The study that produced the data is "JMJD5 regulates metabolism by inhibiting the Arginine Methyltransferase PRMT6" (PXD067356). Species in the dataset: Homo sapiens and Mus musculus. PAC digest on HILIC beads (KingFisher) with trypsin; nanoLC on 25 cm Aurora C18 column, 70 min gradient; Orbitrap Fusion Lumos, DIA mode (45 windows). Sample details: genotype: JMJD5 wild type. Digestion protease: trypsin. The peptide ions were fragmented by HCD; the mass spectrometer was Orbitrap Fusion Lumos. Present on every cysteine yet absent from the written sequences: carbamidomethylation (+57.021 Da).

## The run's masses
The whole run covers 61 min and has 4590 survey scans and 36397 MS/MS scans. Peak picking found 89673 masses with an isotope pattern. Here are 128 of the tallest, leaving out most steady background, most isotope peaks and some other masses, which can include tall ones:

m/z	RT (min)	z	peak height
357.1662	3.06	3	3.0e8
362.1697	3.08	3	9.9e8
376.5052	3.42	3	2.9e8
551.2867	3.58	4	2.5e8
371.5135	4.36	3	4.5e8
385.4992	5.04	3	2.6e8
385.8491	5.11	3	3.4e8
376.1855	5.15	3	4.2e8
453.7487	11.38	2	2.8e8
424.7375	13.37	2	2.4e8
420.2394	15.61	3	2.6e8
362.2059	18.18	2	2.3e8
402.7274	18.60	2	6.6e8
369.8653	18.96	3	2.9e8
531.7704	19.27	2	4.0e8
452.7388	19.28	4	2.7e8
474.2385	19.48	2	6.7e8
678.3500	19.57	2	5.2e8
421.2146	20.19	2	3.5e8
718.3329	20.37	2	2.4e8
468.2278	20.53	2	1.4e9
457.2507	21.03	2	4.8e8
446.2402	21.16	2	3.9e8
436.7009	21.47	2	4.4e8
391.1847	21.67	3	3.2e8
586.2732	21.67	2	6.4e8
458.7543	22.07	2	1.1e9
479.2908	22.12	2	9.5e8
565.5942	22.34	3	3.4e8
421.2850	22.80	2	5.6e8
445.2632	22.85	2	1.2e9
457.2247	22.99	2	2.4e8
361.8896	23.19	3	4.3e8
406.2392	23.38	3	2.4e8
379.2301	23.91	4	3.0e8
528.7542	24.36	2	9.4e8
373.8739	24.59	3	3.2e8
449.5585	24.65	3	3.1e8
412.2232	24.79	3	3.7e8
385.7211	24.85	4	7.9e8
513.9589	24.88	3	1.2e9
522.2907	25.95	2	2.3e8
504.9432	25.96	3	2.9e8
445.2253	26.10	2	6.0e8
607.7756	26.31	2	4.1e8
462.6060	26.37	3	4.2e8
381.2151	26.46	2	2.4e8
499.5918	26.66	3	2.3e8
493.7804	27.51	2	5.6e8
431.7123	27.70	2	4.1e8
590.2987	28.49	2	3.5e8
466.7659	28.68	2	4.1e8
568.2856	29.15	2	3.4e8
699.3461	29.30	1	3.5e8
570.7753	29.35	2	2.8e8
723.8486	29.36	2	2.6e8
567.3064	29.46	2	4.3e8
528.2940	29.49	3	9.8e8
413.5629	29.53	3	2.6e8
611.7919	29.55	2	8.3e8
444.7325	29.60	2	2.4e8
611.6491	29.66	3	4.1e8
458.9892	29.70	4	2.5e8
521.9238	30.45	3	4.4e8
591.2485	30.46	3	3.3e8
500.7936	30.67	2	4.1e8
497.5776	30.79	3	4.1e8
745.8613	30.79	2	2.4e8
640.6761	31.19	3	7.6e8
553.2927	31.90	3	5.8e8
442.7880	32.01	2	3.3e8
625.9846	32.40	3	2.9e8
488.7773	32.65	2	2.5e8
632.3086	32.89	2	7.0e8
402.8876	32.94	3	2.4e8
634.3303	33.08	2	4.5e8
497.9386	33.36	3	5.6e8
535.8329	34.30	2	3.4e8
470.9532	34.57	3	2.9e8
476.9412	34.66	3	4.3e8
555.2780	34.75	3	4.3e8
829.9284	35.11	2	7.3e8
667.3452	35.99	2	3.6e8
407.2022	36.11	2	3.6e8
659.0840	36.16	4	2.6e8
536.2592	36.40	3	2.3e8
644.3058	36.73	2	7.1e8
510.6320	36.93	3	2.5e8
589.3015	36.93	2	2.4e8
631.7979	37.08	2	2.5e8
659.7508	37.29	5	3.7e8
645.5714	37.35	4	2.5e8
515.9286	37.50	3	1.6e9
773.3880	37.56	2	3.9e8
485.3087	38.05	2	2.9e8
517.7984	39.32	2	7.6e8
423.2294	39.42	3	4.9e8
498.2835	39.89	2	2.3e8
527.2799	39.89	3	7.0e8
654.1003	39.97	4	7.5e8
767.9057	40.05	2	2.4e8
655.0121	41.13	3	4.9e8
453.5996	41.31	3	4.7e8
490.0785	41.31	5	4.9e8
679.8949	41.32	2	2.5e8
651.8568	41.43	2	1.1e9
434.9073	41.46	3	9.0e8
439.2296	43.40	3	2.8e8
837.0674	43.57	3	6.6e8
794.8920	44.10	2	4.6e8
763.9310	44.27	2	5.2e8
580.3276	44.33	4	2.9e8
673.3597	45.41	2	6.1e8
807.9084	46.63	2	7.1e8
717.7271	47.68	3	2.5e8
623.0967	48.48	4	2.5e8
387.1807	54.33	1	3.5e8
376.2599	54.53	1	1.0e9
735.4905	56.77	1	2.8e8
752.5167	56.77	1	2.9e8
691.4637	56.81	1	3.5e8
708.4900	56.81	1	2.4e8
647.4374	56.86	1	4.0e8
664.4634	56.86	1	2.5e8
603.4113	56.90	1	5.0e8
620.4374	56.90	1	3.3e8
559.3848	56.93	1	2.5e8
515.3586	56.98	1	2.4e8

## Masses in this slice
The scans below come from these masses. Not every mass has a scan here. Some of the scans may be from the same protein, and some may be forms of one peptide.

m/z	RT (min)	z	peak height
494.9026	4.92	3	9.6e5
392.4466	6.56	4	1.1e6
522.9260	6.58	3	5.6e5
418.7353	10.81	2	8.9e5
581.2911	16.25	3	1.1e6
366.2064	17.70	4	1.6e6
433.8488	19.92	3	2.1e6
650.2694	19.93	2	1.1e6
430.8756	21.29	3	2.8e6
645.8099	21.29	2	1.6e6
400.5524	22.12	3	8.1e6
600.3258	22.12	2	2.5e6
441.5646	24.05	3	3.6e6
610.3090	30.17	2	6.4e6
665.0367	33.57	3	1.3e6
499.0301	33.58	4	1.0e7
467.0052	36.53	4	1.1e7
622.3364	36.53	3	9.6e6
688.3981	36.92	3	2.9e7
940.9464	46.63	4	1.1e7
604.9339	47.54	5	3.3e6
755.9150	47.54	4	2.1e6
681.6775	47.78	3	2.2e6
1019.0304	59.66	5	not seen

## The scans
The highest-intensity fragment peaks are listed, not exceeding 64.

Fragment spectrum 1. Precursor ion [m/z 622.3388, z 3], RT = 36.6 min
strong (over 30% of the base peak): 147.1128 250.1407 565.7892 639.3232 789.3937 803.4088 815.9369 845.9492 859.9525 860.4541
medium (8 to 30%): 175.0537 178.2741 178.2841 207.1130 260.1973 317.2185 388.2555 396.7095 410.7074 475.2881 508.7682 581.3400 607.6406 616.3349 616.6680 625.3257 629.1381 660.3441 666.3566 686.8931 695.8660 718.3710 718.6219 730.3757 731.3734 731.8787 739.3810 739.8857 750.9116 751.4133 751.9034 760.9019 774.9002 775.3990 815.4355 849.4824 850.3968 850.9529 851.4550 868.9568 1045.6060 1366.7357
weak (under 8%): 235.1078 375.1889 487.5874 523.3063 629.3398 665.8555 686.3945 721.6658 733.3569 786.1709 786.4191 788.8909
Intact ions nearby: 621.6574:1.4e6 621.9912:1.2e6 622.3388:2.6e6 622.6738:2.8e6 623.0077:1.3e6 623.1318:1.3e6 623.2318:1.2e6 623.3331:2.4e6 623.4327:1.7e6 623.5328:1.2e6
Labelled peaks: 803.4088 is b15(2+), 250.1407 is b4(2+), 860.4541 is b16(2+) iso1, 859.9525 is b16(2+), 845.9492 is y16-18(2+), 639.3232 is b11(2+), 565.7892 is b10(2+), 147.1128 is y1, 616.6680 is precursor-17(3+), 695.8660 is b12(2+), 1366.7357 is y13, 739.8857 is b13(2+) iso1, 475.2881 is y5, 775.3990 is b14(2+) iso1, 739.3810 is b13(2+), 616.3349 is precursor-18(3+), 774.9002 is b14(2+), 1045.6060 is y10, 317.2185 is y3, 260.1973 is y2, 410.7074 is b7(2+), 849.4824 is y8, 730.3757 is b13-18(2+), 850.9529 is b16-18(2+), 388.2555 is y4, 508.7682 is b9(2+), 523.3063 is y10(2+), 375.1889 is b6(2+)
First choice: RARDYSAPVNFISAGLK
Posterior probability: 0.99

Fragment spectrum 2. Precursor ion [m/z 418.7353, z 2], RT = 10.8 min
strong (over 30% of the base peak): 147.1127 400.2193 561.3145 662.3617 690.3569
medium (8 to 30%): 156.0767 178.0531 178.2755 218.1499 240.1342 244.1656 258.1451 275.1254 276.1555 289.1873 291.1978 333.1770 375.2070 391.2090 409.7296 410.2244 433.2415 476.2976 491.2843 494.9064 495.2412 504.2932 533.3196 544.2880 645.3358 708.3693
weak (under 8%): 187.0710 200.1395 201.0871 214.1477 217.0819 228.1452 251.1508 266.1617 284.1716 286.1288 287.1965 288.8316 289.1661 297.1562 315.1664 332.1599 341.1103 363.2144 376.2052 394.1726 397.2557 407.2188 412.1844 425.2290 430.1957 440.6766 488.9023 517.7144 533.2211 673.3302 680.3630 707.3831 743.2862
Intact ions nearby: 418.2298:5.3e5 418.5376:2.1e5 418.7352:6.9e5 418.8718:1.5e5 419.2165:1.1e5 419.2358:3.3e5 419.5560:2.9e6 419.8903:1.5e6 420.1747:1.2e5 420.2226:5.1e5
Labelled peaks: 690.3569 is b6, 147.1127 is y1, 561.3145 is b5, 662.3617 is a6, 504.2932 is b4, 476.2976 is a4, 391.2090 is b3, 333.1770 is y3, 258.1451 is y2-18, 409.7296 is precursor-18(2+), 410.2244 is precursor-17(2+), 544.2880 is b5-17, 276.1555 is y2, 533.3196 is a5, 673.3302 is b6-17, 187.0710 is internal GE, 228.1452 is b2, 363.2144 is a3, 680.3630 is y6, 315.1664 is y3-18
First choice: RAYIGEK
Posterior probability: 0.99

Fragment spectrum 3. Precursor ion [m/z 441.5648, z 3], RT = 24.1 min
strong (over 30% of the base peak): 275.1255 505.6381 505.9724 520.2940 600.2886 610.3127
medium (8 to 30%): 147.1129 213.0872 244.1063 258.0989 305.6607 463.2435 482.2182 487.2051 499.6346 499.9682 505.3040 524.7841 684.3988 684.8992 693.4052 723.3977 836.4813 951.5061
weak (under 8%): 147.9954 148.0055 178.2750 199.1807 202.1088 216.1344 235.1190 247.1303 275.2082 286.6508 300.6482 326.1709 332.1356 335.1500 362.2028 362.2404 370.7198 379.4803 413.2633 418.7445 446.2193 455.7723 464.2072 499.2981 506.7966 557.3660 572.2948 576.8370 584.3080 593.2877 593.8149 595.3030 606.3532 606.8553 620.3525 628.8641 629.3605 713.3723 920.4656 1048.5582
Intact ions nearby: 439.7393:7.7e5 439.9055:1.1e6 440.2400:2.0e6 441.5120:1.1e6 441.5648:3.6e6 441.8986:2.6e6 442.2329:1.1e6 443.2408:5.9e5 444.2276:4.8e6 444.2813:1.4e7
Labelled peaks: 610.3127 is y4, 275.1255 is b2, 600.2886 is b5, 723.3977 is y5, 524.7841 is y8(2+), 487.2051 is b4, 463.2435 is y3, 147.1129 is y1, 305.6607 is y4(2+), 244.1063 is b4(2+), 836.4813 is y6, 213.0872 is internal PD, 951.5061 is y7, 713.3723 is b6, 572.2948 is a5, 362.2028 is y5(2+), 418.7445 is y6(2+), 326.1709 is internal PDL, 584.3080 is y9-18(2+), 247.1303 is a2, 300.6482 is b5(2+), 593.2877 is y4-17, 1048.5582 is y8, 464.2072 is internal FCR, 235.1190 is internal HP, 446.2193 is y3-17
First choice: HHPDLIFCRK
Posterior probability: 0.99

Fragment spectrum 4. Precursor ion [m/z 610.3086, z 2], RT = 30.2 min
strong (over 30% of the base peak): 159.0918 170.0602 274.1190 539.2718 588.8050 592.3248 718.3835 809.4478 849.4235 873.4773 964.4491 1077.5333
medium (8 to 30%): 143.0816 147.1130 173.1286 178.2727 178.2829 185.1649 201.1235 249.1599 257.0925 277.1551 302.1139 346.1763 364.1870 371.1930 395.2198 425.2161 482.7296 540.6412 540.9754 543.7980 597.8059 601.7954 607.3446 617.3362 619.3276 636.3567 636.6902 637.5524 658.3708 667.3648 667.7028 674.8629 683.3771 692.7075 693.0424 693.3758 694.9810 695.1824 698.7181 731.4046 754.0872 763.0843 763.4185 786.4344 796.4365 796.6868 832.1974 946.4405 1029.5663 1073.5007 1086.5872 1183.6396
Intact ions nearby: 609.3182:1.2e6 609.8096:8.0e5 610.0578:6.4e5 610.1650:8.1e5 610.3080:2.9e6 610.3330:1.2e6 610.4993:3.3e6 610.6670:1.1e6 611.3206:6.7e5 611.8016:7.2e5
Labelled peaks: 964.4491 is y8, 539.2718 is y9(2+), 718.3835 is y6, 849.4235 is y7, 1077.5333 is y9, 601.7954 is precursor-17(2+), 617.3362 is y5, 147.1130 is y1, 371.1930 is b3, 143.0816 is b1, 482.7296 is y8(2+), 425.2161 is y7(2+), 1073.5007 is b9, 946.4405 is y8-18
First choice: [Carbamyl]-VIDMTGREQK
Posterior probability: 0.85

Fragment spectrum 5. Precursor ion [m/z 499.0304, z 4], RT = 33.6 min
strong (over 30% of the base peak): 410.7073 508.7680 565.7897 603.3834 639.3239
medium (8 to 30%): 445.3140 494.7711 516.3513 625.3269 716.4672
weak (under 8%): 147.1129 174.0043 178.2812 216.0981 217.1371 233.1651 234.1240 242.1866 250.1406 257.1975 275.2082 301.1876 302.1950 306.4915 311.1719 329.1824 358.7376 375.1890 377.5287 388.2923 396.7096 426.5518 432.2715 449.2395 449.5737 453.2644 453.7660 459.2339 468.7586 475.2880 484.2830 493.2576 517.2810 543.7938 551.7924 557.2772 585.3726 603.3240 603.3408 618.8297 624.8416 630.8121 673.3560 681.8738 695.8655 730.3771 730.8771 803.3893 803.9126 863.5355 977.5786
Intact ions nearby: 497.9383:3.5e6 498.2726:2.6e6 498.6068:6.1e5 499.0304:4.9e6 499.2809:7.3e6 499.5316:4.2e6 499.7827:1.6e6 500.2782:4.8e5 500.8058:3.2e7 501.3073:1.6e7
Against scan 1, this peptide measures about 128.10 Da heavier. The peaks in common include that scan's b4(2+), b6(2+), b7(2+), b9(2+), b10(2+), b11(2+), b12(2+) and y1. Shifted by that mass: scan 1's y2 to 388.2923 (y3 here), y3 to 445.3140 (y4 here), y4 to 516.3513 (y5 here), y5 to 603.3834 (y6 here), y8 to 977.5786 (y9 here).
Labelled peaks: 565.7897 is b10(2+), 603.3834 is y6, 639.3239 is b11(2+), 410.7073 is b7(2+), 508.7680 is b9(2+), 716.4672 is y7, 494.7711 is precursor-17(4+), 516.3513 is y5, 445.3140 is y4, 275.2082 is y2, 863.5355 is y8, 329.1824 is internal ISAG, 302.1950 is y6(2+), 630.8121 is b11-17(2+), 216.0981 is internal SAG, 459.2339 is b8(2+), 147.1129 is y1, 977.5786 is y9, 695.8655 is b12(2+), 311.1719 is internal PVN, 306.4915 is b8(3+), 358.7376 is y7(2+), 557.2772 is b10-17(2+), 585.3726 is y6-18, 426.5518 is b11(3+), 250.1406 is b4(2+), 493.2576 is b13(3+), 388.2923 is y3, 242.1866 is internal LK, 257.1975 is y2-18, 730.8771 is b13-18(2+) iso1, 730.3771 is b13-18(2+), 432.2715 is y8(2+), 377.5287 is b10(3+), 375.1890 is b6(2+)
First choice: RARDYSAPVNFISAGLKK
Posterior probability: 0.99

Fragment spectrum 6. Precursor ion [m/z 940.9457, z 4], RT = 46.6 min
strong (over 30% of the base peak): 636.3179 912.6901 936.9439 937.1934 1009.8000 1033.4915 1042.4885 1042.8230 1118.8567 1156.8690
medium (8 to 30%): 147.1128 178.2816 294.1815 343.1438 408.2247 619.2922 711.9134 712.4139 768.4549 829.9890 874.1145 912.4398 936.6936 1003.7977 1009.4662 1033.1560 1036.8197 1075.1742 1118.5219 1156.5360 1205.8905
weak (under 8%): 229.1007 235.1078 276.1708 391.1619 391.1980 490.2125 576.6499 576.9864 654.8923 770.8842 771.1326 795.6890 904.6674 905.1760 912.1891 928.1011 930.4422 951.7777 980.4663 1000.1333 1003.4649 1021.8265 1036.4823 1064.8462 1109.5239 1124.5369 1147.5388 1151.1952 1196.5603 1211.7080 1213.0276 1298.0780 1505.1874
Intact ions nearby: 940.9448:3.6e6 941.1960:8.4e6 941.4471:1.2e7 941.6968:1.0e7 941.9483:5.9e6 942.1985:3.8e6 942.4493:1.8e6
Labelled peaks: 1042.8230 is b28(3+) iso1, 1009.8000 is b27(3+) iso1, 636.3179 is y5, 1118.8567 is b30(3+) iso1, 1042.4885 is b28(3+), 937.1934 is precursor-17(4+) iso2, 936.9439 is precursor-17(4+) iso1, 294.1815 is y2, 1009.4662 is b27(3+), 343.1438 is internal PMN, 1118.5219 is b30(3+), 408.2247 is y3, 936.6936 is precursor-17(4+), 147.1128 is y1, 1156.5360 is b31(3+), 619.2922 is y5-17, 391.1980 is y3-17, 235.1078 is a2, 1505.1874 is b27-17(2+), 490.2125 is internal PMNF, 276.1708 is y2-18, 391.1619 is b3, 912.1891 is y32(4+)
First choice: DFQYEAMQERREAENMAQRGIGVAASSVPMNFK
Posterior probability: 0.60

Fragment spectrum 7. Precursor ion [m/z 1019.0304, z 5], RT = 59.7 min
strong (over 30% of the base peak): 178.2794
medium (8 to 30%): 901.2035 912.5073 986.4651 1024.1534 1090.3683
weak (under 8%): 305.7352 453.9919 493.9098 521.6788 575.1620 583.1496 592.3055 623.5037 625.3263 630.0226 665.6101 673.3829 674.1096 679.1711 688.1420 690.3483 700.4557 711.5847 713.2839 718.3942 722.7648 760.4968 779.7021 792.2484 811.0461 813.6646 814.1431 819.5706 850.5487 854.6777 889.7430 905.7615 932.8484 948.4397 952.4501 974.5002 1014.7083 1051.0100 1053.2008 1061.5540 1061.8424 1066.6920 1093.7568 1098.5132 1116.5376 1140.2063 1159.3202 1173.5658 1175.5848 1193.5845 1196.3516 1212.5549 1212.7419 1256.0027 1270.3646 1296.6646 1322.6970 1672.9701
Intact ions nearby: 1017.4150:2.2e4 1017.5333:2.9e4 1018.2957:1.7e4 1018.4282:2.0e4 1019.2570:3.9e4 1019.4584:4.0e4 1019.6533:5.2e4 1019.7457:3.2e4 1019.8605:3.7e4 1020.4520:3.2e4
Labelled peaks: none
First choice: no peptide assigned

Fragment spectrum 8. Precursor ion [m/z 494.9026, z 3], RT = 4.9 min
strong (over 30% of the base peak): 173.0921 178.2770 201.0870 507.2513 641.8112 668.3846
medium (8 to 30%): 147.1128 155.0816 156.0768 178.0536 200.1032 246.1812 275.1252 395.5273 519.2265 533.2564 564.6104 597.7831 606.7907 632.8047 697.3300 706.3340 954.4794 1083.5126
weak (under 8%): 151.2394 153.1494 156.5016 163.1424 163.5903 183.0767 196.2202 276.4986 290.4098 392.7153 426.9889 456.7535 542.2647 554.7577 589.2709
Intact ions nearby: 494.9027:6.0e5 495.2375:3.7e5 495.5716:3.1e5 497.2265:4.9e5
Labelled peaks: 173.0921 is a2, 201.0870 is b2, 641.8112 is y11(2+), 668.3846 is y5, 597.7831 is y10-17(2+), 954.4794 is y8, 632.8047 is y11-18(2+), 147.1128 is y1, 533.2564 is y9-18(2+), 200.1032 is internal AQ, 246.1812 is y2, 706.3340 is y12(2+), 1083.5126 is y9, 697.3300 is y12-18(2+), 542.2647 is y9(2+), 183.0767 is b2-18
First choice: AEAQENGDHREVK
Posterior probability: 0.99

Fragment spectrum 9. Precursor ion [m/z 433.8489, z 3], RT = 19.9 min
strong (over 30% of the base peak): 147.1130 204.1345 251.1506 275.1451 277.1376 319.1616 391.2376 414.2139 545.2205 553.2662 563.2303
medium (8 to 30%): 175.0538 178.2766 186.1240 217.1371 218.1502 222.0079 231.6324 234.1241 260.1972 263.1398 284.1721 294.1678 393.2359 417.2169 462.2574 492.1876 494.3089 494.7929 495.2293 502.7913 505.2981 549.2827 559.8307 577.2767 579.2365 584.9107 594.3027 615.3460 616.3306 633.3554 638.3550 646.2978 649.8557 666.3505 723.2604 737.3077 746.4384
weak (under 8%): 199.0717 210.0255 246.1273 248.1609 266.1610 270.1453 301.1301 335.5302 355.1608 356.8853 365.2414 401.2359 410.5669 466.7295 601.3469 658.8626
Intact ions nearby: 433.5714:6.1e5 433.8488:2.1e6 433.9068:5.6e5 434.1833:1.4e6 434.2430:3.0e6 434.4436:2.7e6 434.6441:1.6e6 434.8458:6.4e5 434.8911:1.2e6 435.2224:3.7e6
Labelled peaks: 414.2139 is b3, 251.1506 is b2, 204.1345 is y2, 147.1130 is y1, 563.2303 is y5, 545.2205 is y5-18, 319.1616 is y3, 577.2767 is b4, 549.2827 is a4, 723.2604 is y6, 737.3077 is b5, 186.1240 is y2-18
First choice: LHYYCEDDGK
Posterior probability: 0.99

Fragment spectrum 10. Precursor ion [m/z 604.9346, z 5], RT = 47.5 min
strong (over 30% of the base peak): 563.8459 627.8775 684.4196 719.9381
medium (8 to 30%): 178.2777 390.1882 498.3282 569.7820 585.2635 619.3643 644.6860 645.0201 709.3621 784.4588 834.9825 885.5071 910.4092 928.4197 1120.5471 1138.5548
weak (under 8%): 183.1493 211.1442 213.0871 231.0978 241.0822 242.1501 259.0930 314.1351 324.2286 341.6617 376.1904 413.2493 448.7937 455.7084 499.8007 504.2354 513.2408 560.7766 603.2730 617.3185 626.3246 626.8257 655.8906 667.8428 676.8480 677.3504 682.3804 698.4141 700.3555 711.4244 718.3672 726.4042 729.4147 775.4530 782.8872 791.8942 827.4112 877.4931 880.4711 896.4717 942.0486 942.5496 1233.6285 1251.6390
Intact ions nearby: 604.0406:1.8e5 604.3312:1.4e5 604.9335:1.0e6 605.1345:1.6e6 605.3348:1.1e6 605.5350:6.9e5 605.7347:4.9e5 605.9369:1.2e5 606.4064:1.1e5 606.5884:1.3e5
Labelled peaks: 627.8775 is y10(2+), 563.8459 is y9(2+), 684.4196 is y11(2+), 719.9381 is y12(2+), 910.4092 is b8-18, 498.3282 is y8(2+), 585.2635 is b5-18, 784.4588 is y13(2+), 619.3643 is y10-17(2+), 885.5071 is y15(2+), 834.9825 is y14(2+), 928.4197 is b8, 1120.5471 is b10-18, 1138.5548 is b10, 390.1882 is b7-18(2+), 569.7820 is b10(2+), 942.5496 is y16(2+) iso1, 667.8428 is b12-18(2+), 718.3672 is b13-18(2+), 626.8257 is b11(2+) iso1, 211.1442 is internal PL, 231.0978 is a2, 626.3246 is b11(2+), 504.2354 is b9-18(2+), 560.7766 is b10-18(2+), 782.8872 is b14-18(2+), 1251.6390 is b11, 942.0486 is y16(2+), 183.1493 is internal PL-28, 448.7937 is y7(2+), 698.4141 is y18(3+), 677.3504 is b12(2+) iso1, 324.2286 is internal PLI, 827.4112 is b15(2+), 617.3185 is b11-18(2+), 676.8480 is b12(2+), 513.2408 is b9(2+), 1233.6285 is b11-18, 711.4244 is y12-17(2+), 259.0930 is b2, 603.2730 is b5, 241.0822 is b2-18, 341.6617 is b6-18(2+), 775.4530 is y13-18(2+), 791.8942 is b14(2+), 242.1501 is internal LQ, 455.7084 is b8-18(2+)
First choice: EETSRPPMPLITTEALQMVQLRPVRK
Posterior probability: 0.99

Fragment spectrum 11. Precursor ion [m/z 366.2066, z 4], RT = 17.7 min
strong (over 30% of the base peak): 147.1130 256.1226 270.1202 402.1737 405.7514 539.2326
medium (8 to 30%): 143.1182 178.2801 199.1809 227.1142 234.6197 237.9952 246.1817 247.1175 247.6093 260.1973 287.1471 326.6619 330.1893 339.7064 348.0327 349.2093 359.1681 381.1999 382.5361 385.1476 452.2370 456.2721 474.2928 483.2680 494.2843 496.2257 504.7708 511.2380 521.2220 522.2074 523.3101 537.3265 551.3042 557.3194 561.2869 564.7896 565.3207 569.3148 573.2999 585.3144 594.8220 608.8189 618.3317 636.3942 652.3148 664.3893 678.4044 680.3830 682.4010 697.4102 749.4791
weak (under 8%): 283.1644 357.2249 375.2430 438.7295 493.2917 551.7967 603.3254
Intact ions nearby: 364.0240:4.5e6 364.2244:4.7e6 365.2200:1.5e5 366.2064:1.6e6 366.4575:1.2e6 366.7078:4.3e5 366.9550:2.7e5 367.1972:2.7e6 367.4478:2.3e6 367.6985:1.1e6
Labelled peaks: 539.2326 is b4, 402.1737 is b3, 147.1130 is y1, 405.7514 is y7(2+), 270.1202 is b4(2+), 697.4102 is y6, 573.2999 is b9(2+), 504.7708 is b8(2+), 349.2093 is y6(2+), 511.2380 is a4, 522.2074 is b4-17, 521.2220 is b4-18, 382.5361 is b9(3+), 452.2370 is internal SRHA, 564.7896 is b9-17(2+), 494.2843 is internal ISRH, 652.3148 is b5, 608.8189 is b10(2+), 385.1476 is b3-17, 246.1817 is y2, 680.3830 is y6-17, 287.1471 is b2, 381.1999 is internal SRH, 326.6619 is b5(2+), 357.2249 is internal ISR
First choice: [Carbamyl]-SRDHLISRHAVK
Posterior probability: 0.80

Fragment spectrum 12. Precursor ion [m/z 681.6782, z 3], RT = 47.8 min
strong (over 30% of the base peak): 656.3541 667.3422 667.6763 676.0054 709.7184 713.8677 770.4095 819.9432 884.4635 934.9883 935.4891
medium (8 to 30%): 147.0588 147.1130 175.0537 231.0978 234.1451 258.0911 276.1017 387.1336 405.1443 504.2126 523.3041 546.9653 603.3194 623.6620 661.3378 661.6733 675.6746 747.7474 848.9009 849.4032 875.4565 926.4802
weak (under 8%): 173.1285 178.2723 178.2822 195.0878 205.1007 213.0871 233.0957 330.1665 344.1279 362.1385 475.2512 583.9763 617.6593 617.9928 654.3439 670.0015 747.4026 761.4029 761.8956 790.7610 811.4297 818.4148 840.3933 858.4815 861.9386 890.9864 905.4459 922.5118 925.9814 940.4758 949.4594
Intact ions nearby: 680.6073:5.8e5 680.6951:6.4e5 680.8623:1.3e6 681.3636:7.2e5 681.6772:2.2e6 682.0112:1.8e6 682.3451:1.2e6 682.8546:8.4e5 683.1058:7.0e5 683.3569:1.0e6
Labelled peaks: 935.4891 is y16(2+) iso1, 770.4095 is y13(2+), 934.9883 is y16(2+), 819.9432 is y14(2+), 884.4635 is y15(2+), 713.8677 is y12(2+), 676.0054 is precursor-17(3+), 656.3541 is y11(2+), 387.1336 is b3-18, 175.0537 is b1, 405.1443 is b3, 623.6620 is y16(3+), 234.1451 is y2, 147.0588 is a1, 276.1017 is b2, 258.0911 is b2-18, 675.6746 is precursor-18(3+), 523.3041 is y9(2+), 147.1130 is y1, 926.4802 is y16-17(2+), 504.2126 is b4, 231.0978 is internal TE, 849.4032 is b14(2+) iso1, 875.4565 is y15-18(2+), 848.9009 is b14(2+), 546.9653 is y14(3+), 840.3933 is b14-17(2+), 761.8956 is y13-17(2+), 761.4029 is y13-18(2+), 925.9814 is y16-18(2+), 811.4297 is y14-17(2+), 905.4459 is b15(2+), 330.1665 is internal TEV, 213.0871 is internal TE-18
First choice: [Carbamyl]-MTEVLDHEERVISNLSK
Posterior probability: 0.85

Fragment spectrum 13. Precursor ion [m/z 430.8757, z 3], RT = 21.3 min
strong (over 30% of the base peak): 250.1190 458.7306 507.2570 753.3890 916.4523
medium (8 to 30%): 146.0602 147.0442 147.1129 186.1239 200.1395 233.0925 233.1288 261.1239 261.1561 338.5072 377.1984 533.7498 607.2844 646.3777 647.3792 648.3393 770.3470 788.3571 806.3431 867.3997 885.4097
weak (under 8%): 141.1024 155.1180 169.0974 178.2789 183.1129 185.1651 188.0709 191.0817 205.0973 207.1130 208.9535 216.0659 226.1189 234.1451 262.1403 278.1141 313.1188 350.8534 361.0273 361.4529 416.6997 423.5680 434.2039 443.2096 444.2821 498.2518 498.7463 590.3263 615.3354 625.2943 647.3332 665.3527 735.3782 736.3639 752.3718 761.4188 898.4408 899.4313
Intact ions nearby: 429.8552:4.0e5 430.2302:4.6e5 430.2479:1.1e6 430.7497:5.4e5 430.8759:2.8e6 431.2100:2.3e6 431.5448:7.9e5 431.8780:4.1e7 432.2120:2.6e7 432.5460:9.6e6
Labelled peaks: 507.2570 is y8(2+), 250.1190 is a2, 916.4523 is y7, 753.3890 is y6, 458.7306 is y7(2+), 233.1288 is internal YP-28, 147.1129 is y1, 338.5072 is y8(3+), 377.1984 is y6(2+), 261.1239 is internal YP, 898.4408 is y7-18, 590.3263 is y5, 262.1403 is y2, 899.4313 is y7-17, 735.3782 is y6-18, 498.2518 is y8-18(2+), 278.1141 is b2, 752.3718 is internal PYYRTA, 736.3639 is y6-17, 498.7463 is y8-17(2+)
First choice: NYPYYRTADK
Posterior probability: 0.99

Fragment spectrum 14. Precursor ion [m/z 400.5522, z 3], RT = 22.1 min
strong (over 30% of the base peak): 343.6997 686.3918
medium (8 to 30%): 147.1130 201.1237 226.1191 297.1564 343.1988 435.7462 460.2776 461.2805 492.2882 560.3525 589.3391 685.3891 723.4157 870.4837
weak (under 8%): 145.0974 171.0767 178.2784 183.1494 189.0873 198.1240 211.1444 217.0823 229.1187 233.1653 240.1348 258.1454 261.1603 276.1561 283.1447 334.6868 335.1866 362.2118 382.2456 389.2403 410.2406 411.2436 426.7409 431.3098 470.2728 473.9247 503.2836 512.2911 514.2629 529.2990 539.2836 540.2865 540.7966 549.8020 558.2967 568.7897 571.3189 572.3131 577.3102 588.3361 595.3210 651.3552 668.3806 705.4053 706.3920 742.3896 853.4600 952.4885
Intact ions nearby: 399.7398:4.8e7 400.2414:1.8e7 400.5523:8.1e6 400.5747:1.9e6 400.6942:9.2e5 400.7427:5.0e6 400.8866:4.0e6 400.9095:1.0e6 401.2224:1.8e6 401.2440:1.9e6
Labelled peaks: 723.4157 is y5, 870.4837 is y6, 435.7462 is y6(2+), 147.1130 is y1, 492.2882 is y7(2+), 560.3525 is y4, 549.8020 is y8(2+), 189.0873 is a2, 217.0823 is b2, 362.2118 is y5(2+), 431.3098 is y3, 426.7409 is y6-18(2+), 706.3920 is y5-17, 705.4053 is y5-18, 577.3102 is internal YERK, 540.7966 is y8-18(2+), 853.4600 is y6-17
First choice: TDLFYERKK
Posterior probability: 0.99
Another precursor seems to contribute: IPQALEK [z=2] - 211.1444 is b2, 276.1561 is y2, 389.2403 is y3, 410.2406 is b4, 460.2776 is y4, 588.3361 is y5, 685.3891 is y6

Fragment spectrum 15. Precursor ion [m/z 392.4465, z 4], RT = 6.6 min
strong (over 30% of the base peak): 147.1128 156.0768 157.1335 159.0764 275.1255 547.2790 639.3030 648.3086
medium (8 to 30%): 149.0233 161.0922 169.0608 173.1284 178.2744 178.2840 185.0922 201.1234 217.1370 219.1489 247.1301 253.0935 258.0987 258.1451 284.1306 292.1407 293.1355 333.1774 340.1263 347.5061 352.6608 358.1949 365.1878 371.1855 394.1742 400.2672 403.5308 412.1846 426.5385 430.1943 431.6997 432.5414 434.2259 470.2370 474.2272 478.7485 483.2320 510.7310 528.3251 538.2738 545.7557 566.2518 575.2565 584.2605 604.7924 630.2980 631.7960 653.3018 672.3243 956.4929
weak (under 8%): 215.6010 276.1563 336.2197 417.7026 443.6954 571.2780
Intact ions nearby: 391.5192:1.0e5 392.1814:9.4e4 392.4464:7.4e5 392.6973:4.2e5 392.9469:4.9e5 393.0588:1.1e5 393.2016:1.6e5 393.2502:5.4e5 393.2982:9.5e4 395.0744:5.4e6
Labelled peaks: 648.3086 is y11(2+), 547.2790 is y9(2+), 147.1128 is y1, 159.0764 is b2, 639.3030 is y11-18(2+), 434.2259 is y4, 333.1774 is y3, 478.7485 is y8(2+), 604.7924 is y10(2+), 470.2370 is y12(3+), 365.1878 is y9(3+), 173.1284 is internal LS-28, 432.5414 is y11(3+), 538.2738 is y9-18(2+), 340.1263 is internal SDH, 956.4929 is y8, 253.0935 is internal DH, 258.1451 is y2-18, 403.5308 is y10(3+), 201.1234 is internal LS, 571.2780 is y5, 276.1563 is y2
First choice: SALSDHQRTHTGEK
Posterior probability: 0.99

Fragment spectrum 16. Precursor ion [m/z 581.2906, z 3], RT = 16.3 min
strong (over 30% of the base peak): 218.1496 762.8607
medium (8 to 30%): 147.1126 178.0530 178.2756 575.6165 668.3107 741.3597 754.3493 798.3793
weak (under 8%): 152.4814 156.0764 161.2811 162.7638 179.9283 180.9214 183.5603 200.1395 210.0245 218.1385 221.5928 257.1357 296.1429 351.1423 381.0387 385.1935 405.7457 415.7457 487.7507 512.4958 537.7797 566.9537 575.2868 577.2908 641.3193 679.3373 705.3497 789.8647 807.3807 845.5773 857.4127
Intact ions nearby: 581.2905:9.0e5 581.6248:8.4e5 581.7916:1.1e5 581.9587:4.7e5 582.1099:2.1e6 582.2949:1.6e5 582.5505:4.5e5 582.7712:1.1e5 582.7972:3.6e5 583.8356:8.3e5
Labelled peaks: 762.8607 is b13(2+), 218.1496 is y2, 798.3793 is b14(2+), 147.1126 is y1, 754.3493 is b13-17(2+), 575.6165 is precursor-17(3+), 668.3107 is b6, 679.3373 is y12(2+), 789.8647 is b14-17(2+), 705.3497 is b12(2+), 641.3193 is b11(2+), 385.1935 is b3, 257.1357 is b2, 575.2868 is precursor-18(3+), 537.7797 is y9(2+), 200.1395 is y2-18, 577.2908 is b10(2+), 857.4127 is y7-17
First choice: [Carbamyl]-GRQPGEVTREQQDAK
Posterior probability: 0.80

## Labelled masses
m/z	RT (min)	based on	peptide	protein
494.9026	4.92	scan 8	AEAQENGDHREVK	FOXK2
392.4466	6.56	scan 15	SALSDHQRTHTGEK	RBAK
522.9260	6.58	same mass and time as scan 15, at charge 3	SALSDHQRTHTGEK	RBAK
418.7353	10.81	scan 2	RAYIGEK	RBAK
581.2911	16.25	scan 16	[Carbamyl]-GRQPGEVTREQQDAK (uncertain)	TRIM26, if the peptide is right
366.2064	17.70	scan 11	[Carbamyl]-SRDHLISRHAVK (uncertain)	NHSL1, if the peptide is right
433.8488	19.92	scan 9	LHYYCEDDGK	TRIM26
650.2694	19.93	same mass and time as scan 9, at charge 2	LHYYCEDDGK	TRIM26
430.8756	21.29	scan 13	NYPYYRTADK	FOXK2
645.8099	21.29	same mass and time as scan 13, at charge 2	NYPYYRTADK	FOXK2
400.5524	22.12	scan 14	TDLFYERKK	PHF5A
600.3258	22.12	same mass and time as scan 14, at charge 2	TDLFYERKK	PHF5A
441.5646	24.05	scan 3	HHPDLIFCRK	PHF5A
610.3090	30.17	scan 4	[Carbamyl]-VIDMTGREQK	TFIP11
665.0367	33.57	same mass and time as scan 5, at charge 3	RARDYSAPVNFISAGLKK	TFIP11
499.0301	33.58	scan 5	RARDYSAPVNFISAGLKK	TFIP11
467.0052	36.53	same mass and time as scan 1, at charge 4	RARDYSAPVNFISAGLK	TFIP11
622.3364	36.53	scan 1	RARDYSAPVNFISAGLK	TFIP11
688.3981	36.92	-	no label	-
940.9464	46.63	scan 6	DFQYEAMQERREAENMAQRGIGVAASSVPMNFK (uncertain)	TFIP11, if the peptide is right
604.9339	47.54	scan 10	EETSRPPMPLITTEALQMVQLRPVRK	NHSL1
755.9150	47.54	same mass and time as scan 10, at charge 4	EETSRPPMPLITTEALQMVQLRPVRK	NHSL1
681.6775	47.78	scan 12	[Carbamyl]-MTEVLDHEERVISNLSK	TFIP11
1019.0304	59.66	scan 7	no label	-

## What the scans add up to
- Scans 1, 4, 5 and 12: 4 peptides of Tuftelin-interacting protein 11 (TFIP11, Q9UBB9). These scans cover residues 70-87, 268-277 and 359-375 of its 837 residues. Scan 6 may belong here too.
- Scans 2 and 15: 2 peptides of RB-associated KRAB zinc finger protein (RBAK, Q9NYW8). These scans cover residues 225-231 and 386-399 of its 714 residues.
- Scans 3 and 14: 2 peptides of PHD finger-like domain-containing protein 5A (PHF5A, Q7RTV0). These scans cover residues 4-13 and 96-104 of its 110 residues.
- Scans 8 and 13: 2 peptides of Forkhead box protein K2 (FOXK2, Q01167). These scans cover residues 291-300 and 513-525 of its 660 residues.